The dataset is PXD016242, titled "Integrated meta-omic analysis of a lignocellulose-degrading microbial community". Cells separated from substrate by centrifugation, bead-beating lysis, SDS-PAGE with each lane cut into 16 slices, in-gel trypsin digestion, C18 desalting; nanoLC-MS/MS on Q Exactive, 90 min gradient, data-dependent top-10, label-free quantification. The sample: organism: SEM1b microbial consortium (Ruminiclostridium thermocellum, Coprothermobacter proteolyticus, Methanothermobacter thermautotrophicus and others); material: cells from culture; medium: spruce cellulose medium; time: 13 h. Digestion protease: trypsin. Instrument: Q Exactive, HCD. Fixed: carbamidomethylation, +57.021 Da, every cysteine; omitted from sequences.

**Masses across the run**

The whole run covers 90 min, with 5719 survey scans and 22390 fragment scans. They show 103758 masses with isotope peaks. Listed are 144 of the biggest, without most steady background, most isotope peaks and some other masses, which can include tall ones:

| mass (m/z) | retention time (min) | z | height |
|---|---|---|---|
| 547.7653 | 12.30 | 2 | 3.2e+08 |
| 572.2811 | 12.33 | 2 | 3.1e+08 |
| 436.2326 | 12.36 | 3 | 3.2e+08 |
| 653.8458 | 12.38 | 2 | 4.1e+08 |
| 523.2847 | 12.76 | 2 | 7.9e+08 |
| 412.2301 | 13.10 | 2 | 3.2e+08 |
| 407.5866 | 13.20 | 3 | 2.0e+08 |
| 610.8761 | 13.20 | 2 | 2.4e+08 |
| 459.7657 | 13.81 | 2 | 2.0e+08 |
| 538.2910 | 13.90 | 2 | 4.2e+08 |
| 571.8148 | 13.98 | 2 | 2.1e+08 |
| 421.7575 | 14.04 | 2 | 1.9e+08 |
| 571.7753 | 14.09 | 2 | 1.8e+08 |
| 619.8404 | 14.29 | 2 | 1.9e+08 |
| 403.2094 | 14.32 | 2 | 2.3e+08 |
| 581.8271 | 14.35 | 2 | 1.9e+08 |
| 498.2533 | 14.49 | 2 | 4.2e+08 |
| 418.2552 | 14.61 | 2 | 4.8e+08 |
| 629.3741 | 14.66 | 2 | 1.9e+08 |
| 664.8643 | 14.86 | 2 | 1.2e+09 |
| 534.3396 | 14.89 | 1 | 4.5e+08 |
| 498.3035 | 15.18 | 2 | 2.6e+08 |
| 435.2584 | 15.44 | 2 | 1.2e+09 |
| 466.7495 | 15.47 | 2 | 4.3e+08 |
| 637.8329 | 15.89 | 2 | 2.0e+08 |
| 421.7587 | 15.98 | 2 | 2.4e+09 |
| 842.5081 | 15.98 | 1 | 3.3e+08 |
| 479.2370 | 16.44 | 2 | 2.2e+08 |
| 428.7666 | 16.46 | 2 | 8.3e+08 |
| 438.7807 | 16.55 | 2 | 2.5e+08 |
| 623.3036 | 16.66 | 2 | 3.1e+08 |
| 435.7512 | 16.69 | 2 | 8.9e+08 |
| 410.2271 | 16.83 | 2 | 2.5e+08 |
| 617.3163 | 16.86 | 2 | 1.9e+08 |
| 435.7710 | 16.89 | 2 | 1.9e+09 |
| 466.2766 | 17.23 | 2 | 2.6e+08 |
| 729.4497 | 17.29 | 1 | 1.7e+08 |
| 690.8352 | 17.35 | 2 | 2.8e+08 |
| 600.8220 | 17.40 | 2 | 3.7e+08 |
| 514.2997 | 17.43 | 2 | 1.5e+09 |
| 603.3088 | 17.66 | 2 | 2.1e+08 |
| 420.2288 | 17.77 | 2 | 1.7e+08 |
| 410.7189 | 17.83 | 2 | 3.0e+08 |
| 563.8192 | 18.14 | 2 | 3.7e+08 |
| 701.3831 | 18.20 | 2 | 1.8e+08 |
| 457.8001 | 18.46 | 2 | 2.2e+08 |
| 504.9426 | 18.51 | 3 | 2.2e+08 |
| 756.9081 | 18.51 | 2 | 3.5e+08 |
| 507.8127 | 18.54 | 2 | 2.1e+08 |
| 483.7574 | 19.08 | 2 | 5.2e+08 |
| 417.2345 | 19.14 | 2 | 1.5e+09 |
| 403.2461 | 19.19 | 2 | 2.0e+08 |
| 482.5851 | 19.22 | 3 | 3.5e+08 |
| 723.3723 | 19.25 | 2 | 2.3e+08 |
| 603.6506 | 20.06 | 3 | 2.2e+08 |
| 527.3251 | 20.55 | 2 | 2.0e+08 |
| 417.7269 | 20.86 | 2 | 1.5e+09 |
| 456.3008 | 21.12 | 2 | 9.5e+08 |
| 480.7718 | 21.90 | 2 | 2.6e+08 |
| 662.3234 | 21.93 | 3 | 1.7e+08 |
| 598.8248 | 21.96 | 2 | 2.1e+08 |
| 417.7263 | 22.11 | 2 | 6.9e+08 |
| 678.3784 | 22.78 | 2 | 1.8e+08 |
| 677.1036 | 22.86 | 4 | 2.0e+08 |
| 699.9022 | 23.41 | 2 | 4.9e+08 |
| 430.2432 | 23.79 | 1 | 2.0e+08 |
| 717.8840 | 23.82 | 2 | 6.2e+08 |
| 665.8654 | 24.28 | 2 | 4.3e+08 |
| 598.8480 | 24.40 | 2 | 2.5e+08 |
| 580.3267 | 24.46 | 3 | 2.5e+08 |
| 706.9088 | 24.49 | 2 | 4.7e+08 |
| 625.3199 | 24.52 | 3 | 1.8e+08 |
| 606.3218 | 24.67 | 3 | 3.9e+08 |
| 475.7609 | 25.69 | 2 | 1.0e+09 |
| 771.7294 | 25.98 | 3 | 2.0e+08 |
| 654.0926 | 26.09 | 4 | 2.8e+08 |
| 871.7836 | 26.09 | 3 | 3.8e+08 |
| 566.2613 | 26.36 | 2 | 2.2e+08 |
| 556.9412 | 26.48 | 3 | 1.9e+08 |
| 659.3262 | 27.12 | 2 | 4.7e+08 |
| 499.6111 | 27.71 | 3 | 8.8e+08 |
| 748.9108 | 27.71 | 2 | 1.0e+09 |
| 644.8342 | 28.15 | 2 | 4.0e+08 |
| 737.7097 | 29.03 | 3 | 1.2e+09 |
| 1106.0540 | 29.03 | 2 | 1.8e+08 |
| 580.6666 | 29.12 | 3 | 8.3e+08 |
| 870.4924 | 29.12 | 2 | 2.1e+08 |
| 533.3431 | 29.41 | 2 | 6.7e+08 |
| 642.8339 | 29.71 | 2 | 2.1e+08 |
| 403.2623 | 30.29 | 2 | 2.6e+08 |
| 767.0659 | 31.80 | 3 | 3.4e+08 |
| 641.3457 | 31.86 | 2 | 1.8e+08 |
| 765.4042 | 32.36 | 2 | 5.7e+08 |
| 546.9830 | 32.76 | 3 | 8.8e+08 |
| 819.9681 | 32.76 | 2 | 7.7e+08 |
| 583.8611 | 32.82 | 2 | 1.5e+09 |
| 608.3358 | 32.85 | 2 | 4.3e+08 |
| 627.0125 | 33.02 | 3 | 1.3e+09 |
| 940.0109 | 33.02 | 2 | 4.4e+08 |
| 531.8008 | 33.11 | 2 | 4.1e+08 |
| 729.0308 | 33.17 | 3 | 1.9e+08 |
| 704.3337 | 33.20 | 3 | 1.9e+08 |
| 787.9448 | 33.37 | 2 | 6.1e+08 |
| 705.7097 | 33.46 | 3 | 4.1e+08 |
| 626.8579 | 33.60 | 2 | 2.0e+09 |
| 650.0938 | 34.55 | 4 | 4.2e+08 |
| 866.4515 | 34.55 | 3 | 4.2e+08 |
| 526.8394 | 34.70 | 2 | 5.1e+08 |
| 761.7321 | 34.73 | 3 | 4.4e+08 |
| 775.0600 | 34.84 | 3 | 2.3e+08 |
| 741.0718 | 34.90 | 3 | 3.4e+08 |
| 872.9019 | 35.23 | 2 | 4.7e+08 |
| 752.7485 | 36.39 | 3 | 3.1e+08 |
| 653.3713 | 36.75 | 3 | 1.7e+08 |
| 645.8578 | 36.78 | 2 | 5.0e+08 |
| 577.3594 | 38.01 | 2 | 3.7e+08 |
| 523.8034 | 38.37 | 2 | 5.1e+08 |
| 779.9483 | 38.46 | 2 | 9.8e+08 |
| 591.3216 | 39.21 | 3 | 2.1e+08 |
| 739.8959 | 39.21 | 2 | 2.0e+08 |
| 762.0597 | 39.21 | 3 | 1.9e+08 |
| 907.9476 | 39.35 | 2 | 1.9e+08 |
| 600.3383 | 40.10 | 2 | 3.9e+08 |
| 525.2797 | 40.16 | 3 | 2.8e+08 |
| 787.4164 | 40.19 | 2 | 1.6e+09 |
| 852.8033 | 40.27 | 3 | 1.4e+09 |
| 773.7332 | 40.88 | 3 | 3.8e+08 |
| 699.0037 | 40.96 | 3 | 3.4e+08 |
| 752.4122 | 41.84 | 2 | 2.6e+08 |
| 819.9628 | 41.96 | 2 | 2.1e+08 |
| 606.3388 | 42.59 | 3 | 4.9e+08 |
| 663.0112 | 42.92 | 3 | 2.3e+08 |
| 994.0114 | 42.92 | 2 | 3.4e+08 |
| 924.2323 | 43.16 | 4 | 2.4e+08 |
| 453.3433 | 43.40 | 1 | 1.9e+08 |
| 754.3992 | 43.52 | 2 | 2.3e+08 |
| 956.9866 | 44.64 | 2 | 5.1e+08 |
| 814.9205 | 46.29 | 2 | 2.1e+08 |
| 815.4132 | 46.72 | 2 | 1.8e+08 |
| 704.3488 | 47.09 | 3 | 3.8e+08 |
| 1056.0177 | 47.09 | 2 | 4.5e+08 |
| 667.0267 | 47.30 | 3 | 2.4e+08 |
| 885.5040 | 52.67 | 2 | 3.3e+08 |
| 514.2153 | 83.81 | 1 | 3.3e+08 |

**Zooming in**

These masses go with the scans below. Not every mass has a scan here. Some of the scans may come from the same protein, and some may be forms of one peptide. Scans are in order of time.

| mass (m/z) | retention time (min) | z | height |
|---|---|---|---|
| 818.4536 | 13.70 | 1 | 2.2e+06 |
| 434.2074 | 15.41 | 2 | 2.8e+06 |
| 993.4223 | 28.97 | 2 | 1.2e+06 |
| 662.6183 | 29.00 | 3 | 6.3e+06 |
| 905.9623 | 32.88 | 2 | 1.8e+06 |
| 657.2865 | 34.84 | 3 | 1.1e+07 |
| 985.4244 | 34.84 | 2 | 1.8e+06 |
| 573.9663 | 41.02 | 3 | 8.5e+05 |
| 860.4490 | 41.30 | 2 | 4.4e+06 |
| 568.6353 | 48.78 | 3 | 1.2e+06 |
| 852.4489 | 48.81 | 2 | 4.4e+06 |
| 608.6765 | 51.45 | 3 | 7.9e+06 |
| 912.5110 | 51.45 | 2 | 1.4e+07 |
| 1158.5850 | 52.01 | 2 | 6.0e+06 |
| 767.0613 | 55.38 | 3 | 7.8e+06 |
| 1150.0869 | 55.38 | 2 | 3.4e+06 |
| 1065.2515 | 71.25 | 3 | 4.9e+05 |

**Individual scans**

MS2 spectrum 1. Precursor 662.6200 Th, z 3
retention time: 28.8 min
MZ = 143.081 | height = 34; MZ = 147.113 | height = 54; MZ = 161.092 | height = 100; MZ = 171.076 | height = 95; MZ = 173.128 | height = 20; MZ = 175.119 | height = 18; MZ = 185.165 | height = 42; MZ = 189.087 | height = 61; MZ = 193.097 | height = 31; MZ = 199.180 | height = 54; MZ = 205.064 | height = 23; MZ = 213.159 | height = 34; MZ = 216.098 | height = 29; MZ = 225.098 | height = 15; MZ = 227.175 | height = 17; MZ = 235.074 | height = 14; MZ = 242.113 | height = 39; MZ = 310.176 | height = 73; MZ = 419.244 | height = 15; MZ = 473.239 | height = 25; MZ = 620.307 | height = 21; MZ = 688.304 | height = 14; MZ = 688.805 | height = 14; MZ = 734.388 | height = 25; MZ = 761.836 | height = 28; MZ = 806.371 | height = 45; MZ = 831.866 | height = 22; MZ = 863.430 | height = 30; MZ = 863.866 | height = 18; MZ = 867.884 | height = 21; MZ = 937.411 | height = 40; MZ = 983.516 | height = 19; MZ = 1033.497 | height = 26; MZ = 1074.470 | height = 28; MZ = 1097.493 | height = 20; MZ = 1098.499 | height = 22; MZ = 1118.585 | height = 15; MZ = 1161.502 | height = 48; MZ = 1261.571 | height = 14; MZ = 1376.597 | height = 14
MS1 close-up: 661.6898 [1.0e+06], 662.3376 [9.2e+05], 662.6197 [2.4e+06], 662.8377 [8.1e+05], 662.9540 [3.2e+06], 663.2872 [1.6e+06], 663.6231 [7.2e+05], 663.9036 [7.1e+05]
Candidates, best first: {"TSAGM(ox)FDVSHMGEFYYK": "99%"}
From: Aminomethyltransferase (gcvT, B5Y9D5, Coprothermobacter proteolyticus)
Matched peaks: y1 147.113, a2 161.092, b2-H2O 171.076, b2 189.087, internal GM(ox) 205.064, internal SAG 216.098, internal SH 225.098, b3-H2O 242.113, y2 310.176, y3 473.239, y4 620.307, y11(2+) 688.304, y11(2+)+i 688.805, y12(2+) 761.836, y6 806.371, y14-CH4SO(2+) 831.866, y14(2+) 863.866, y7 937.411, y8 1074.470, y9 1161.502

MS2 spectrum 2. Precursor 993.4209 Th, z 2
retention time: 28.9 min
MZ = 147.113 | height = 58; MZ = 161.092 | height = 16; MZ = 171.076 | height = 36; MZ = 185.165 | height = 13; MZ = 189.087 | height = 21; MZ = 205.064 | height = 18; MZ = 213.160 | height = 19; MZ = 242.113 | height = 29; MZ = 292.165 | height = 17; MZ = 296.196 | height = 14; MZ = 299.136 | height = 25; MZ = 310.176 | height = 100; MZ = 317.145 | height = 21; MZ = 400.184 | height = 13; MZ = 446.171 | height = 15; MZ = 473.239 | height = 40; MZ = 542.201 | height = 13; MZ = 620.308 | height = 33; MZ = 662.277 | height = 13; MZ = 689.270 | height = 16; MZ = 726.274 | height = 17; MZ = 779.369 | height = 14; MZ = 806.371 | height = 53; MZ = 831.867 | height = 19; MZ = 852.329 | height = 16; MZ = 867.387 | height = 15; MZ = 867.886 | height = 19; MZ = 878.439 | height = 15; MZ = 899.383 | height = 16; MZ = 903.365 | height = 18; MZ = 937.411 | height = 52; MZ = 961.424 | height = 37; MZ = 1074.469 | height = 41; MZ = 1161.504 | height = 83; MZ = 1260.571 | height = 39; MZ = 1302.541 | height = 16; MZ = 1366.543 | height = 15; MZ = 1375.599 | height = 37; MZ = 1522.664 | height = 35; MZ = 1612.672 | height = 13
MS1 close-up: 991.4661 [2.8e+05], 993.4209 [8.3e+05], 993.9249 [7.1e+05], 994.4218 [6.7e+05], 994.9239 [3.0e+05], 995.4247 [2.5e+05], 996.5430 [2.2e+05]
Same neutral mass as scan 1, at another charge and at about the same time. Shared peaks include that scan's y1, y2, y3, y4, y6, y7, y8 and y9.
Candidates, best first: {"TSAGM(ox)FDVSHMGEFYYK": "99%"}
From: Aminomethyltransferase (gcvT, B5Y9D5, Coprothermobacter proteolyticus)
Matched peaks: y1 147.113, a2 161.092, b2-H2O 171.076, b2 189.087, internal GM(ox) 205.064, b3-H2O 242.113, y2-H2O 292.165, b4-H2O 299.136, y2 310.176, b4 317.145, b5-CH4SO 400.184, b5-H2O 446.171, y3 473.239, y4 620.308, b7-CH4SO 662.277, b7 726.274, y6 806.371, y15-CH4SO(2+) 867.387, y15-CH4SO(2+)+i 867.886, y15(2+) 899.383, y7 937.411, precursor-CH4SO(2+) 961.424, y8 1074.469, y9 1161.504, y10 1260.571, b13-CH4SO 1302.541, b13 1366.543, y11 1375.599, y12 1522.664, b15-CH4SO 1612.672

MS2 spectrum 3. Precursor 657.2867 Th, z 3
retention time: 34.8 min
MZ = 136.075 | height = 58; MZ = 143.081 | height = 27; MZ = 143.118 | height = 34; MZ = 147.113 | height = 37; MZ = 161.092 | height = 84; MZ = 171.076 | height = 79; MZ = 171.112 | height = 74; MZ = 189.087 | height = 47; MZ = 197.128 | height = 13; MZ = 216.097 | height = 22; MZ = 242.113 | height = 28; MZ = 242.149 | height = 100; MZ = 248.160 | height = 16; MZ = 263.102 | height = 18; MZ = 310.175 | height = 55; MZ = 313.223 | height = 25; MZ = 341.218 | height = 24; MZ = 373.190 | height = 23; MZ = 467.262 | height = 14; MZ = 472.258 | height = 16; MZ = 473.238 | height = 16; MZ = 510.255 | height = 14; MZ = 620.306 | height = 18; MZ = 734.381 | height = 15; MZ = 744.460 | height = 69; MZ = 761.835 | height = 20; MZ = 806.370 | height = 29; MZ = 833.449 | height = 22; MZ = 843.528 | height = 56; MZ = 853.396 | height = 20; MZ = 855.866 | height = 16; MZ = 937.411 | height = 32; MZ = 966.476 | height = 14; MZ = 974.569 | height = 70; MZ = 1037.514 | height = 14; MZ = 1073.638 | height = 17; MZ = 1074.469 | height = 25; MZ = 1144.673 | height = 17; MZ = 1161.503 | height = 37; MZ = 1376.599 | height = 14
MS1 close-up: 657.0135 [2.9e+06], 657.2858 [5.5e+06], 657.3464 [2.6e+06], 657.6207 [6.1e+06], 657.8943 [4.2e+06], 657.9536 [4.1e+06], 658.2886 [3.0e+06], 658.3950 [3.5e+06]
Compared with scan 2, the neutral mass is about 15.99 Da lighter. The peaks in common include scan 2's y1, y2, y3, y4, y6, y7, y8 and y9.
Candidates, best first: {"TSAGMFDVSHMGEFYYK": "99%"}
From: Aminomethyltransferase (gcvT, B5Y9D5, Coprothermobacter proteolyticus)
Matched peaks: immonium Y 136.075, y1 147.113, a2 161.092, b2-H2O 171.076, b2 189.087, internal SAG 216.097, b3-H2O 242.113, internal FD 263.102, y2 310.175, y3 473.238, y4 620.306, y12(2+) 761.835, y6 806.370, y14(2+) 855.866, y7 937.411, y8 1074.469, y9 1161.503

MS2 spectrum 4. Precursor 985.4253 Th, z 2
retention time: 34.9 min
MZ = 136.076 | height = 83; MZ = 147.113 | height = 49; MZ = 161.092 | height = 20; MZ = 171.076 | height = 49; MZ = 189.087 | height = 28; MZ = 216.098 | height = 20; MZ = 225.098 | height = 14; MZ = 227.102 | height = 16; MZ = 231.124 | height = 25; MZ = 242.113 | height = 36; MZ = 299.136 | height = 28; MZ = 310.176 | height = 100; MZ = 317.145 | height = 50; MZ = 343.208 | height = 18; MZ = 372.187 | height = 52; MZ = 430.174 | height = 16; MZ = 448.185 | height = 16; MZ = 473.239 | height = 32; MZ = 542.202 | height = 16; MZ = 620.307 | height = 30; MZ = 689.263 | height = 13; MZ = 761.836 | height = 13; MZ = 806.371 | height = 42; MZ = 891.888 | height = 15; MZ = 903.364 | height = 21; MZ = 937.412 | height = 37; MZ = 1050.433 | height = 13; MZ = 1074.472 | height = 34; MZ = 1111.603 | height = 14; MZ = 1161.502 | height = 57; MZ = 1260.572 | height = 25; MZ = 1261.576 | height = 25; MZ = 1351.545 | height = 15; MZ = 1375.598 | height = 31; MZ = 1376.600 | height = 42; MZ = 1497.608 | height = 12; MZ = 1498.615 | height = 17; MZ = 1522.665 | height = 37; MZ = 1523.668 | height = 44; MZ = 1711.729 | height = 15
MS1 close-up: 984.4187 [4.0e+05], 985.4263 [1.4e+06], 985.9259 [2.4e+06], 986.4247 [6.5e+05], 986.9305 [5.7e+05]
The same neutral mass as scan 3, in a different charge state and at about the same time. Recurring here: scan 3's y2, y3, y4, y6, y7, y8, y9 and y12(2+).
Candidates, best first: {"TSAGMFDVSHMGEFYYK": "99%"}
From: Aminomethyltransferase (gcvT, B5Y9D5, Coprothermobacter proteolyticus)
Matched peaks: immonium Y 136.076, y1 147.113, a2 161.092, b2-H2O 171.076, b2 189.087, internal SAG 216.098, internal SH 225.098, b3-H2O 242.113, b4-H2O 299.136, y2 310.176, b4 317.145, b5-H2O 430.174, b5 448.185, y3 473.239, y4 620.307, y12(2+) 761.836, y6 806.371, b16-H2O(2+) 903.364, y7 937.412, y8 1074.472, y9 1161.502, y10 1260.572, y10+i 1261.576, y11 1375.598, y11+i 1376.600, b14 1497.608, b14+i 1498.615, y12 1522.665, y12+i 1523.668

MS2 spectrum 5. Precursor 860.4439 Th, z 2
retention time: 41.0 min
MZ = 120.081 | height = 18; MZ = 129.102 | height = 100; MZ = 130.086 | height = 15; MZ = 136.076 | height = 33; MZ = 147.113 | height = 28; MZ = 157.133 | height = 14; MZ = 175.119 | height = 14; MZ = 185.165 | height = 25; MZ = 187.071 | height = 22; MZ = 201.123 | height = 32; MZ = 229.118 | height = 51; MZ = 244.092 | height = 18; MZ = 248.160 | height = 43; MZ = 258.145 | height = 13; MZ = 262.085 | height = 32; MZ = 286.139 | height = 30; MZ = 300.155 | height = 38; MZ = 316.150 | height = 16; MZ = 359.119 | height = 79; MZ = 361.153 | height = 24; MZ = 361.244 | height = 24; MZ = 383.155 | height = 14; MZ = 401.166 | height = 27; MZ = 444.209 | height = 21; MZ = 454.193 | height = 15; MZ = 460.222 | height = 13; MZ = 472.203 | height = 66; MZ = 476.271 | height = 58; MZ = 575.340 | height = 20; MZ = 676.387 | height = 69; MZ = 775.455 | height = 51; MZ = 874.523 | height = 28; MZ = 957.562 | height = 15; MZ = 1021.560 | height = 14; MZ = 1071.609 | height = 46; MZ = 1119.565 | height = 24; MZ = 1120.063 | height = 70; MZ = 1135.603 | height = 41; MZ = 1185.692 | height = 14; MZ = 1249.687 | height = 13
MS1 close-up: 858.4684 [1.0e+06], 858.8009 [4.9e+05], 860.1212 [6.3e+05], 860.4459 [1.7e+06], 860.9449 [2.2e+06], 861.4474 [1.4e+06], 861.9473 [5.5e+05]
Candidates, best first: {"GDIDAINM(ox)VVTVDLTK": "99%"}
From: Aminomethyltransferase (gcvT, B5Y9D5, Coprothermobacter proteolyticus)
Matched peaks: y1-H2O 129.102, y1-NH3 130.086, y1 147.113, internal DA 187.071, internal VT 201.123, internal DI 229.118, y2 248.160, a3 258.145, internal NM(ox) 262.085, b3 286.139, internal IDA 300.155, internal TVD 316.150, internal NM(ox)V 361.153, y3 361.244, b4-H2O 383.155, b4 401.166, a5 444.209, b5-H2O 454.193, internal NM(ox)VV 460.222, b5 472.203, y4 476.271, y5 575.340, y6 676.387, y7 775.455, y8 874.523, y9-CH4SO 957.562, y9 1021.560, y10-CH4SO 1071.609, y10 1135.603

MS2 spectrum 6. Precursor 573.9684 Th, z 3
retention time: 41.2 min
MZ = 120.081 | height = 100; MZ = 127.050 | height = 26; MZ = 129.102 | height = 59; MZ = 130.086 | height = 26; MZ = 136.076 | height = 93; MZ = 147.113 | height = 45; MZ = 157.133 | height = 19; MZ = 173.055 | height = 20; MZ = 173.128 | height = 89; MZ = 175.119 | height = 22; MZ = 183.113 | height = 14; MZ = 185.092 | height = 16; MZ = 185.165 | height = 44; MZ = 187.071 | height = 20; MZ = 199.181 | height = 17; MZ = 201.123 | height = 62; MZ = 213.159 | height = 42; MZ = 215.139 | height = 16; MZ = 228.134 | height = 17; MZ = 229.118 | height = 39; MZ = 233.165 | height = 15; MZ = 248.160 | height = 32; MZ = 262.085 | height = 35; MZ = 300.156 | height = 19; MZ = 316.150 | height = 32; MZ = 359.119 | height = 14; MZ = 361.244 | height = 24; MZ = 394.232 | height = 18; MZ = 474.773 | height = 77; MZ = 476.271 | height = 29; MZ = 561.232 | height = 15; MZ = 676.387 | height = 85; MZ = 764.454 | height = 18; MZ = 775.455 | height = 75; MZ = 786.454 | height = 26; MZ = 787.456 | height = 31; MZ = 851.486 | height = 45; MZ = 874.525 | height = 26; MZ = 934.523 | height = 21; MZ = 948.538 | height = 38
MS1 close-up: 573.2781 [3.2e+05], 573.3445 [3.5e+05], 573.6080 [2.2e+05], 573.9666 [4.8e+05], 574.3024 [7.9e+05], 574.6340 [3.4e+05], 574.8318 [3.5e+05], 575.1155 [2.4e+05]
Same neutral mass as scan 5, at another charge and at about the same time. Recurring here: that scan's y1, y2, y3, y4, y6, y7 and y8.
Candidates, best first: {"GDIDAINM(ox)VVTVDLTK": "99%"}
From: Aminomethyltransferase (gcvT, B5Y9D5, Coprothermobacter proteolyticus)
Matched peaks: y1-H2O 129.102, y1-NH3 130.086, y1 147.113, b2 173.055, y2 248.160, internal IDA 300.156, internal TVD 316.150, y3 361.244, y4 476.271, y6 676.387, y7 775.455, y8 874.525

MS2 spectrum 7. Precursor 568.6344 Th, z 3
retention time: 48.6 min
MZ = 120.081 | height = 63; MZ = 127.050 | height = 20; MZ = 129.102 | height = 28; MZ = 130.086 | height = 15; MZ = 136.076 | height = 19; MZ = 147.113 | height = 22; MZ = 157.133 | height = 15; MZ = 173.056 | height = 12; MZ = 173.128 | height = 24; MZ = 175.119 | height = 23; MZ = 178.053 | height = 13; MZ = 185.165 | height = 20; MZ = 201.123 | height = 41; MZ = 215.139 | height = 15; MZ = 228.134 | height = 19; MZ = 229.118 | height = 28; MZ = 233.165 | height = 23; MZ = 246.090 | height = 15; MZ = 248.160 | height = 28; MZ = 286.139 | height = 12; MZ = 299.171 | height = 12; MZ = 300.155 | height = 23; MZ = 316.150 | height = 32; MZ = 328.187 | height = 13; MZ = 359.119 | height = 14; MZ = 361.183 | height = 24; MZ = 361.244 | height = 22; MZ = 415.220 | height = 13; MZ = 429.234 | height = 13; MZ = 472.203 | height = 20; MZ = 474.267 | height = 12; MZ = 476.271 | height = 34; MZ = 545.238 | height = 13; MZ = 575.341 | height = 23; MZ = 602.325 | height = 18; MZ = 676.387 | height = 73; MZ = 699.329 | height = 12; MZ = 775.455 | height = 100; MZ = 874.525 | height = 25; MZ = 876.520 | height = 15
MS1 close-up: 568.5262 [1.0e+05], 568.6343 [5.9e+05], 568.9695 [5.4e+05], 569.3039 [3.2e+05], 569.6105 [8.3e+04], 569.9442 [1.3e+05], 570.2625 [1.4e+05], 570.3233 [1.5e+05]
Compared with scan 5, this peptide measures about 15.99 Da lighter. Recurring here: that scan's y1, y2, y3, y4, y5, y6, y7 and y8.
Candidates, best first: {"GDIDAINMVVTVDLTK": "99%"}
From: Aminomethyltransferase (gcvT, B5Y9D5, Coprothermobacter proteolyticus)
Matched peaks: y1-H2O 129.102, y1-NH3 130.086, y1 147.113, b2 173.056, internal VT-CO 173.128, internal VT 201.123, internal LT 215.139, internal IN 228.134, internal DI 229.118, internal NM 246.090, y2 248.160, b3 286.139, internal AIN 299.171, internal IDA 300.155, internal TVD 316.150, internal VDL 328.187, y3 361.244, internal VTVD 415.220, internal TVDL 429.234, b5 472.203, y4 476.271, y5 575.341, y6 676.387, b7 699.329, y7 775.455, y8 874.525

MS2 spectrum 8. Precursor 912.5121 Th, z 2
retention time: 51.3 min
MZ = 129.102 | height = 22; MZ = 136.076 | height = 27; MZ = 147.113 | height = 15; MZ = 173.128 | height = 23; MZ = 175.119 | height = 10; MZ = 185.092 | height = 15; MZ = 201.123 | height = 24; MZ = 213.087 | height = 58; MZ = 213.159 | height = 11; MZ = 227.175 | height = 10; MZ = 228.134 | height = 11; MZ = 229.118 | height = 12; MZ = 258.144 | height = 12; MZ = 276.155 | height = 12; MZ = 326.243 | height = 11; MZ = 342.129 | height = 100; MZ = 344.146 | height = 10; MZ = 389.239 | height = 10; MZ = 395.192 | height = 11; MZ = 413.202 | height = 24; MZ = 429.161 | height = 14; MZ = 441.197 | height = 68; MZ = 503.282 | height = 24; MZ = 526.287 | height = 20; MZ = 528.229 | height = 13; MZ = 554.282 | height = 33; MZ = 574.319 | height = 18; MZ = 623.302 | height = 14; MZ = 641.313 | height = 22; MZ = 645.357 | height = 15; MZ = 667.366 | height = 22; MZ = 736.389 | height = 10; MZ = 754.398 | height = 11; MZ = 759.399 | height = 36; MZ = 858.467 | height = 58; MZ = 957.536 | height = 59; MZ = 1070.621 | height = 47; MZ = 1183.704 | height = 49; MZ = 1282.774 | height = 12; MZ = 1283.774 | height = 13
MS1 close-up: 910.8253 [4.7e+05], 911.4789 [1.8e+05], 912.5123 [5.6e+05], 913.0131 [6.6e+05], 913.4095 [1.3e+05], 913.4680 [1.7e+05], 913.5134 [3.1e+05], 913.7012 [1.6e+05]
Candidates, best first: {"LSPDEVLLVVNAANIEK": "99%"}
From: Aminomethyltransferase (gcvT, B5Y9D5, Coprothermobacter proteolyticus)
Matched peaks: y1-H2O 129.102, y1 147.113, a2 173.128, internal SP 185.092, b2 201.123, internal PD 213.087, internal VL 213.159, internal LL 227.175, internal NI 228.134, internal EV 229.118, y2-H2O 258.144, y2 276.155, internal VLL 326.243, internal PDE 342.129, internal DEV 344.146, y3 389.239, b4-H2O 395.192, b4 413.202, internal SPDE 429.161, internal PDEV 441.197, y4 503.282, internal PDEVL 554.282, y5 574.319, b6-H2O 623.302, b6 641.313, y6 645.357, internal PDEVLL 667.366, b7-H2O 736.389, b7 754.398, y7 759.399, y8 858.467, y9 957.536, y10 1070.621, y11 1183.704, y12 1282.774, y12+i 1283.774

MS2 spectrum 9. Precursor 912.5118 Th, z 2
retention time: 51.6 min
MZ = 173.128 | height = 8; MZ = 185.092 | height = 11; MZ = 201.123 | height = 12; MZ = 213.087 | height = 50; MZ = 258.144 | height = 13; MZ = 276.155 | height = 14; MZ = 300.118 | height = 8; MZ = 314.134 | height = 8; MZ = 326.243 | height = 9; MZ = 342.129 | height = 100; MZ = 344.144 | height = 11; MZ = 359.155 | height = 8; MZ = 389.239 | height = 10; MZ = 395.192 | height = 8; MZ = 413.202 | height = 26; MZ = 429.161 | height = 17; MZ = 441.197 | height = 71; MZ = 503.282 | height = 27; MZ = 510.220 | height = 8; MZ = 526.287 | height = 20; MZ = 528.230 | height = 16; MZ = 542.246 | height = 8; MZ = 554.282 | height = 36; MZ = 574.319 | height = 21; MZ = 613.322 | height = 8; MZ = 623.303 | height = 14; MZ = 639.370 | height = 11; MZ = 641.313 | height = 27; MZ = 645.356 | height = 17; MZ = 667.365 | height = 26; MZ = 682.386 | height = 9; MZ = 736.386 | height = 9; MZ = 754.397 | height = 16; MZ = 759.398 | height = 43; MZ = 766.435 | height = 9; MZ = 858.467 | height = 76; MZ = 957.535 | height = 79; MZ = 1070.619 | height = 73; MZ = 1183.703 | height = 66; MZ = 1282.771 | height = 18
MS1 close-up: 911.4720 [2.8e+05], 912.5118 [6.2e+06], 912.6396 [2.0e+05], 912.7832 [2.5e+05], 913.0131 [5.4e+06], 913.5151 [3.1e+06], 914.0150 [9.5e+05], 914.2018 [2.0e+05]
Same precursor as scan 8 and at about the same time. The peaks in common include that scan's y5, y6, y7, y8, y9, y10, y11 and y12.
Candidates, best first: {"LSPDEVLLVVNAANIEK": "99%"}
From: Aminomethyltransferase (gcvT, B5Y9D5, Coprothermobacter proteolyticus)
Matched peaks: a2 173.128, internal SP 185.092, b2 201.123, internal PD 213.087, y2-H2O 258.144, y2 276.155, internal SPD 300.118, internal VLL 326.243, internal PDE 342.129, internal DEV 344.144, y3 389.239, b4-H2O 395.192, b4 413.202, internal SPDE 429.161, internal PDEV 441.197, y4 503.282, b5 542.246, internal PDEVL 554.282, y5 574.319, a6 613.322, b6-H2O 623.303, b6 641.313, y6 645.356, internal PDEVLL 667.365, b7-H2O 736.386, b7 754.397, y7 759.398, y8 858.467, y9 957.535, y10 1070.619, y11 1183.703, y12 1282.771

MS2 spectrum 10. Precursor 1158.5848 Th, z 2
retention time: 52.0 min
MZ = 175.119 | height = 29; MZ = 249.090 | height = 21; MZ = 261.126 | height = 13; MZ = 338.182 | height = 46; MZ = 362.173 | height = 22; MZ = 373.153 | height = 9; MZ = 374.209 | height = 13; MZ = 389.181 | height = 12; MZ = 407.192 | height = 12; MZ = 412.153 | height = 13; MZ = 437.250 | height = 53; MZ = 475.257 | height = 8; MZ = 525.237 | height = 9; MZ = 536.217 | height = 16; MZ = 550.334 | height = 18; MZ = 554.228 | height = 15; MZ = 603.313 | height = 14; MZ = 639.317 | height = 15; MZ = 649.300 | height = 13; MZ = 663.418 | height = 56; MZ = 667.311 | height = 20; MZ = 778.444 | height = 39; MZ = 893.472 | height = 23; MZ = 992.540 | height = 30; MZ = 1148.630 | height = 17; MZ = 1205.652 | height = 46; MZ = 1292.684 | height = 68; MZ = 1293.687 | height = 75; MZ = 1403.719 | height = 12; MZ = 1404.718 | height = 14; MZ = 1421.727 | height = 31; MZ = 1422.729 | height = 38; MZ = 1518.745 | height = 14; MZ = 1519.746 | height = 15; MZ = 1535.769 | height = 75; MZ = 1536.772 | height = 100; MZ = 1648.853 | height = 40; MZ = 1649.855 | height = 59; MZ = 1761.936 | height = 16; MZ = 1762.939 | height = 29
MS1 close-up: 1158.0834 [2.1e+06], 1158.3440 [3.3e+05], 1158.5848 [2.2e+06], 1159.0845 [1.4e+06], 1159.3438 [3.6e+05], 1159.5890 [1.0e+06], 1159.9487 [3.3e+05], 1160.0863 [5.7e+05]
Candidates, best first: {"AAYTM(ox)LLNESGGVVDDLIVYR picked at isotope +1": "99%"}
From: Aminomethyltransferase (gcvT, B5Y9D5, Coprothermobacter proteolyticus)
Matched peaks: y1 175.119, internal TM(ox) 249.090, internal M(ox)L 261.126, y2 338.182, internal TM(ox)L 362.173, internal M(ox)LL 374.209, b4-H2O 389.181, b4 407.192, internal YTM(ox) 412.153, y3 437.250, internal TM(ox)LL 475.257, internal YTM(ox)L 525.237, b5-H2O 536.217, y4 550.334, b5 554.228, b6-CH4SO 603.313, a6 639.317, b6-H2O 649.300, y5 663.418, b6 667.311, y6 778.444, y7 893.472, y8 992.540, y10 1148.630, y11 1205.652, y12 1292.684, y12+i 1293.687, y13-H2O 1403.719, y13-H2O+i 1404.718, y13 1421.727, y13+i 1422.729, y14-NH3 1518.745, y14-NH3+i 1519.746, y14 1535.769, y14+i 1536.772, y15 1648.853, y15+i 1649.855, y16 1761.936, y16+i 1762.939

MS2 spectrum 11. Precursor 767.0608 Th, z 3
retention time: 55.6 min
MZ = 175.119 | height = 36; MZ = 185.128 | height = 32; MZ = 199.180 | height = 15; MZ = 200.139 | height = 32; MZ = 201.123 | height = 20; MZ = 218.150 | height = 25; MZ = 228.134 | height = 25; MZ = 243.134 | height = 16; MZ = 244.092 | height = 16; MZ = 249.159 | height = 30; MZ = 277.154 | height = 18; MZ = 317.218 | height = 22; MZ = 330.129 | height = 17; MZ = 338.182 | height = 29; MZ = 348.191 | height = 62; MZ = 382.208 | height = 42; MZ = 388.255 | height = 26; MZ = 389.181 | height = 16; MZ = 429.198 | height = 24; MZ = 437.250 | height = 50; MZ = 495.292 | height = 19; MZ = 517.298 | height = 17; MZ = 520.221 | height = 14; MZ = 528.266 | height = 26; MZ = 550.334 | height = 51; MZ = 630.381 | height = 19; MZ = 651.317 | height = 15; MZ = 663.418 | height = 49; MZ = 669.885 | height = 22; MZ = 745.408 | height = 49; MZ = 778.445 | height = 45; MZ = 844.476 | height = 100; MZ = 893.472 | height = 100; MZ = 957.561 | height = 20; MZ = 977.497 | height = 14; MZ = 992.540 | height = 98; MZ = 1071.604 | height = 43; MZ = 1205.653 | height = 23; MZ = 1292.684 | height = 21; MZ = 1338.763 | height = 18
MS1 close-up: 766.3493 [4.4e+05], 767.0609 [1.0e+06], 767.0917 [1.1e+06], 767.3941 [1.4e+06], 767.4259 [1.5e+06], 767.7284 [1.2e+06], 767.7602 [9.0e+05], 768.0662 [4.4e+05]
Candidates, best first: {"AAYTMLLNESGGVVDDLIVYR": "99%"}
From: Aminomethyltransferase (gcvT, B5Y9D5, Coprothermobacter proteolyticus)
Matched peaks: y1 175.119, internal LN-CO 200.139, internal LN 228.134, internal NE 244.092, internal VDD 330.129, y2 338.182, b4-H2O 389.181, internal VVDD 429.198, y3 437.250, b5-H2O 520.221, y4 550.334, b6 651.317, y5 663.418, y6 778.445, y7 893.472, y8 992.540, y11 1205.653, y12 1292.684
Probable second peptide in the scan: ALYIESLGNPGINIVDIEAVAK/3 at m/z 767.09, with b2 185.128, y2 218.150, y3 317.218, b3 348.191, y4 388.255, y5 517.298, y6 630.381, y7 745.408, y8 844.476, y9 957.561, y10 1071.604, y13 1338.763

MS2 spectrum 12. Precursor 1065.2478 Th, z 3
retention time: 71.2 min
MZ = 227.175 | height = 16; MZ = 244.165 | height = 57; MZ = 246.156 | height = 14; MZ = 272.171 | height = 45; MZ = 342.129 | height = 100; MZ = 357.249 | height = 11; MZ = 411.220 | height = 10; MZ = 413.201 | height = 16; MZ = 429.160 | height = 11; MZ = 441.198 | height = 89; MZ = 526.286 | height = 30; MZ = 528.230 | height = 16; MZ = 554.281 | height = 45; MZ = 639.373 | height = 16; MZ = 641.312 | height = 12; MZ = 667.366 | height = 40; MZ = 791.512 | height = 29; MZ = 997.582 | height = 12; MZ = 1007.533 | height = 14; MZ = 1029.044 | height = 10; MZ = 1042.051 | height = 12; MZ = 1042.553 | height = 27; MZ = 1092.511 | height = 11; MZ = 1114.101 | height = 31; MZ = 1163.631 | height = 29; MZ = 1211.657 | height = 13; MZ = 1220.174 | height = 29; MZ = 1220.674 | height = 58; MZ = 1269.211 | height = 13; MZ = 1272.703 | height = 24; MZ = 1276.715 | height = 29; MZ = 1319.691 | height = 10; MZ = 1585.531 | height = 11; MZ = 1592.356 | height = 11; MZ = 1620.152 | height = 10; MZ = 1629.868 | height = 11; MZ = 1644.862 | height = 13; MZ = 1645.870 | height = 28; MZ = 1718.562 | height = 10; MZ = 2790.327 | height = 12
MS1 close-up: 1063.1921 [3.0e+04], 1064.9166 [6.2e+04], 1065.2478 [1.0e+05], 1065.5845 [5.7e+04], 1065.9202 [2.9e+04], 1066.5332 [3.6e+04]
Candidates, best first: {"LSPDEVLLVVNAANIEKDFQHILNYLPK picked at isotope +1": "90%"}
From: Aminomethyltransferase (gcvT, B5Y9D5, Coprothermobacter proteolyticus)
Matched peaks: y2 244.165, internal PDE 342.129, y3 357.249, b4 413.201, internal SPDE 429.160, internal PDEV 441.198, internal PDEVL 554.281, b6 641.312, internal PDEVLL 667.366, y8 997.582, y17(2+) 1007.533, y19(2+) 1114.101, y20(2+) 1163.631, y21-NH3(2+) 1211.657, y21(2+) 1220.174, y21(2+)+i 1220.674, y10 1272.703, y22(2+) 1276.715, y13 1644.862, y13+i 1645.870

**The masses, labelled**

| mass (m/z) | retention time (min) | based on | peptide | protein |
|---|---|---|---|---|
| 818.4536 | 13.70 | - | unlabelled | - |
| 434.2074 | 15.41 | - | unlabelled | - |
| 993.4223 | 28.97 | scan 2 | TSAGM(ox)FDVSHMGEFYYK | gcvT |
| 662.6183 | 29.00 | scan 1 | TSAGM(ox)FDVSHMGEFYYK | gcvT |
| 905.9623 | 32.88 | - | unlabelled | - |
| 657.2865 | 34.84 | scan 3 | TSAGMFDVSHMGEFYYK | gcvT |
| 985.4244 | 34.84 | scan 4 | TSAGMFDVSHMGEFYYK | gcvT |
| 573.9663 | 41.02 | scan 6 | GDIDAINM(ox)VVTVDLTK | gcvT |
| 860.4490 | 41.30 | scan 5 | GDIDAINM(ox)VVTVDLTK | gcvT |
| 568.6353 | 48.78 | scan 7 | GDIDAINMVVTVDLTK | gcvT |
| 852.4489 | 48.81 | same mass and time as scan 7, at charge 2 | GDIDAINMVVTVDLTK | gcvT |
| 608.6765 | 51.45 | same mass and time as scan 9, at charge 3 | LSPDEVLLVVNAANIEK | gcvT |
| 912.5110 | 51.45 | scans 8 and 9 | LSPDEVLLVVNAANIEK | gcvT |
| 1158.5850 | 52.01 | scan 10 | AAYTM(ox)LLNESGGVVDDLIVYR picked at isotope +1 | gcvT |
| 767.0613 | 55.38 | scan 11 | AAYTMLLNESGGVVDDLIVYR | gcvT |
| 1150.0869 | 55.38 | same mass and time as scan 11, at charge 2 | AAYTMLLNESGGVVDDLIVYR | gcvT |
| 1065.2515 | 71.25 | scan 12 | LSPDEVLLVVNAANIEKDFQHILNYLPK picked at isotope +1 | gcvT |

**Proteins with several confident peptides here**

- Scans 1, 2, 3, 4, 5, 6, 7, 8, 9, 10, 11 and 12: 5 peptides of Aminomethyltransferase (gcvT, B5Y9D5, Coprothermobacter proteolyticus). These scans cover residues 43-75 and 81-129 of its 361 residues.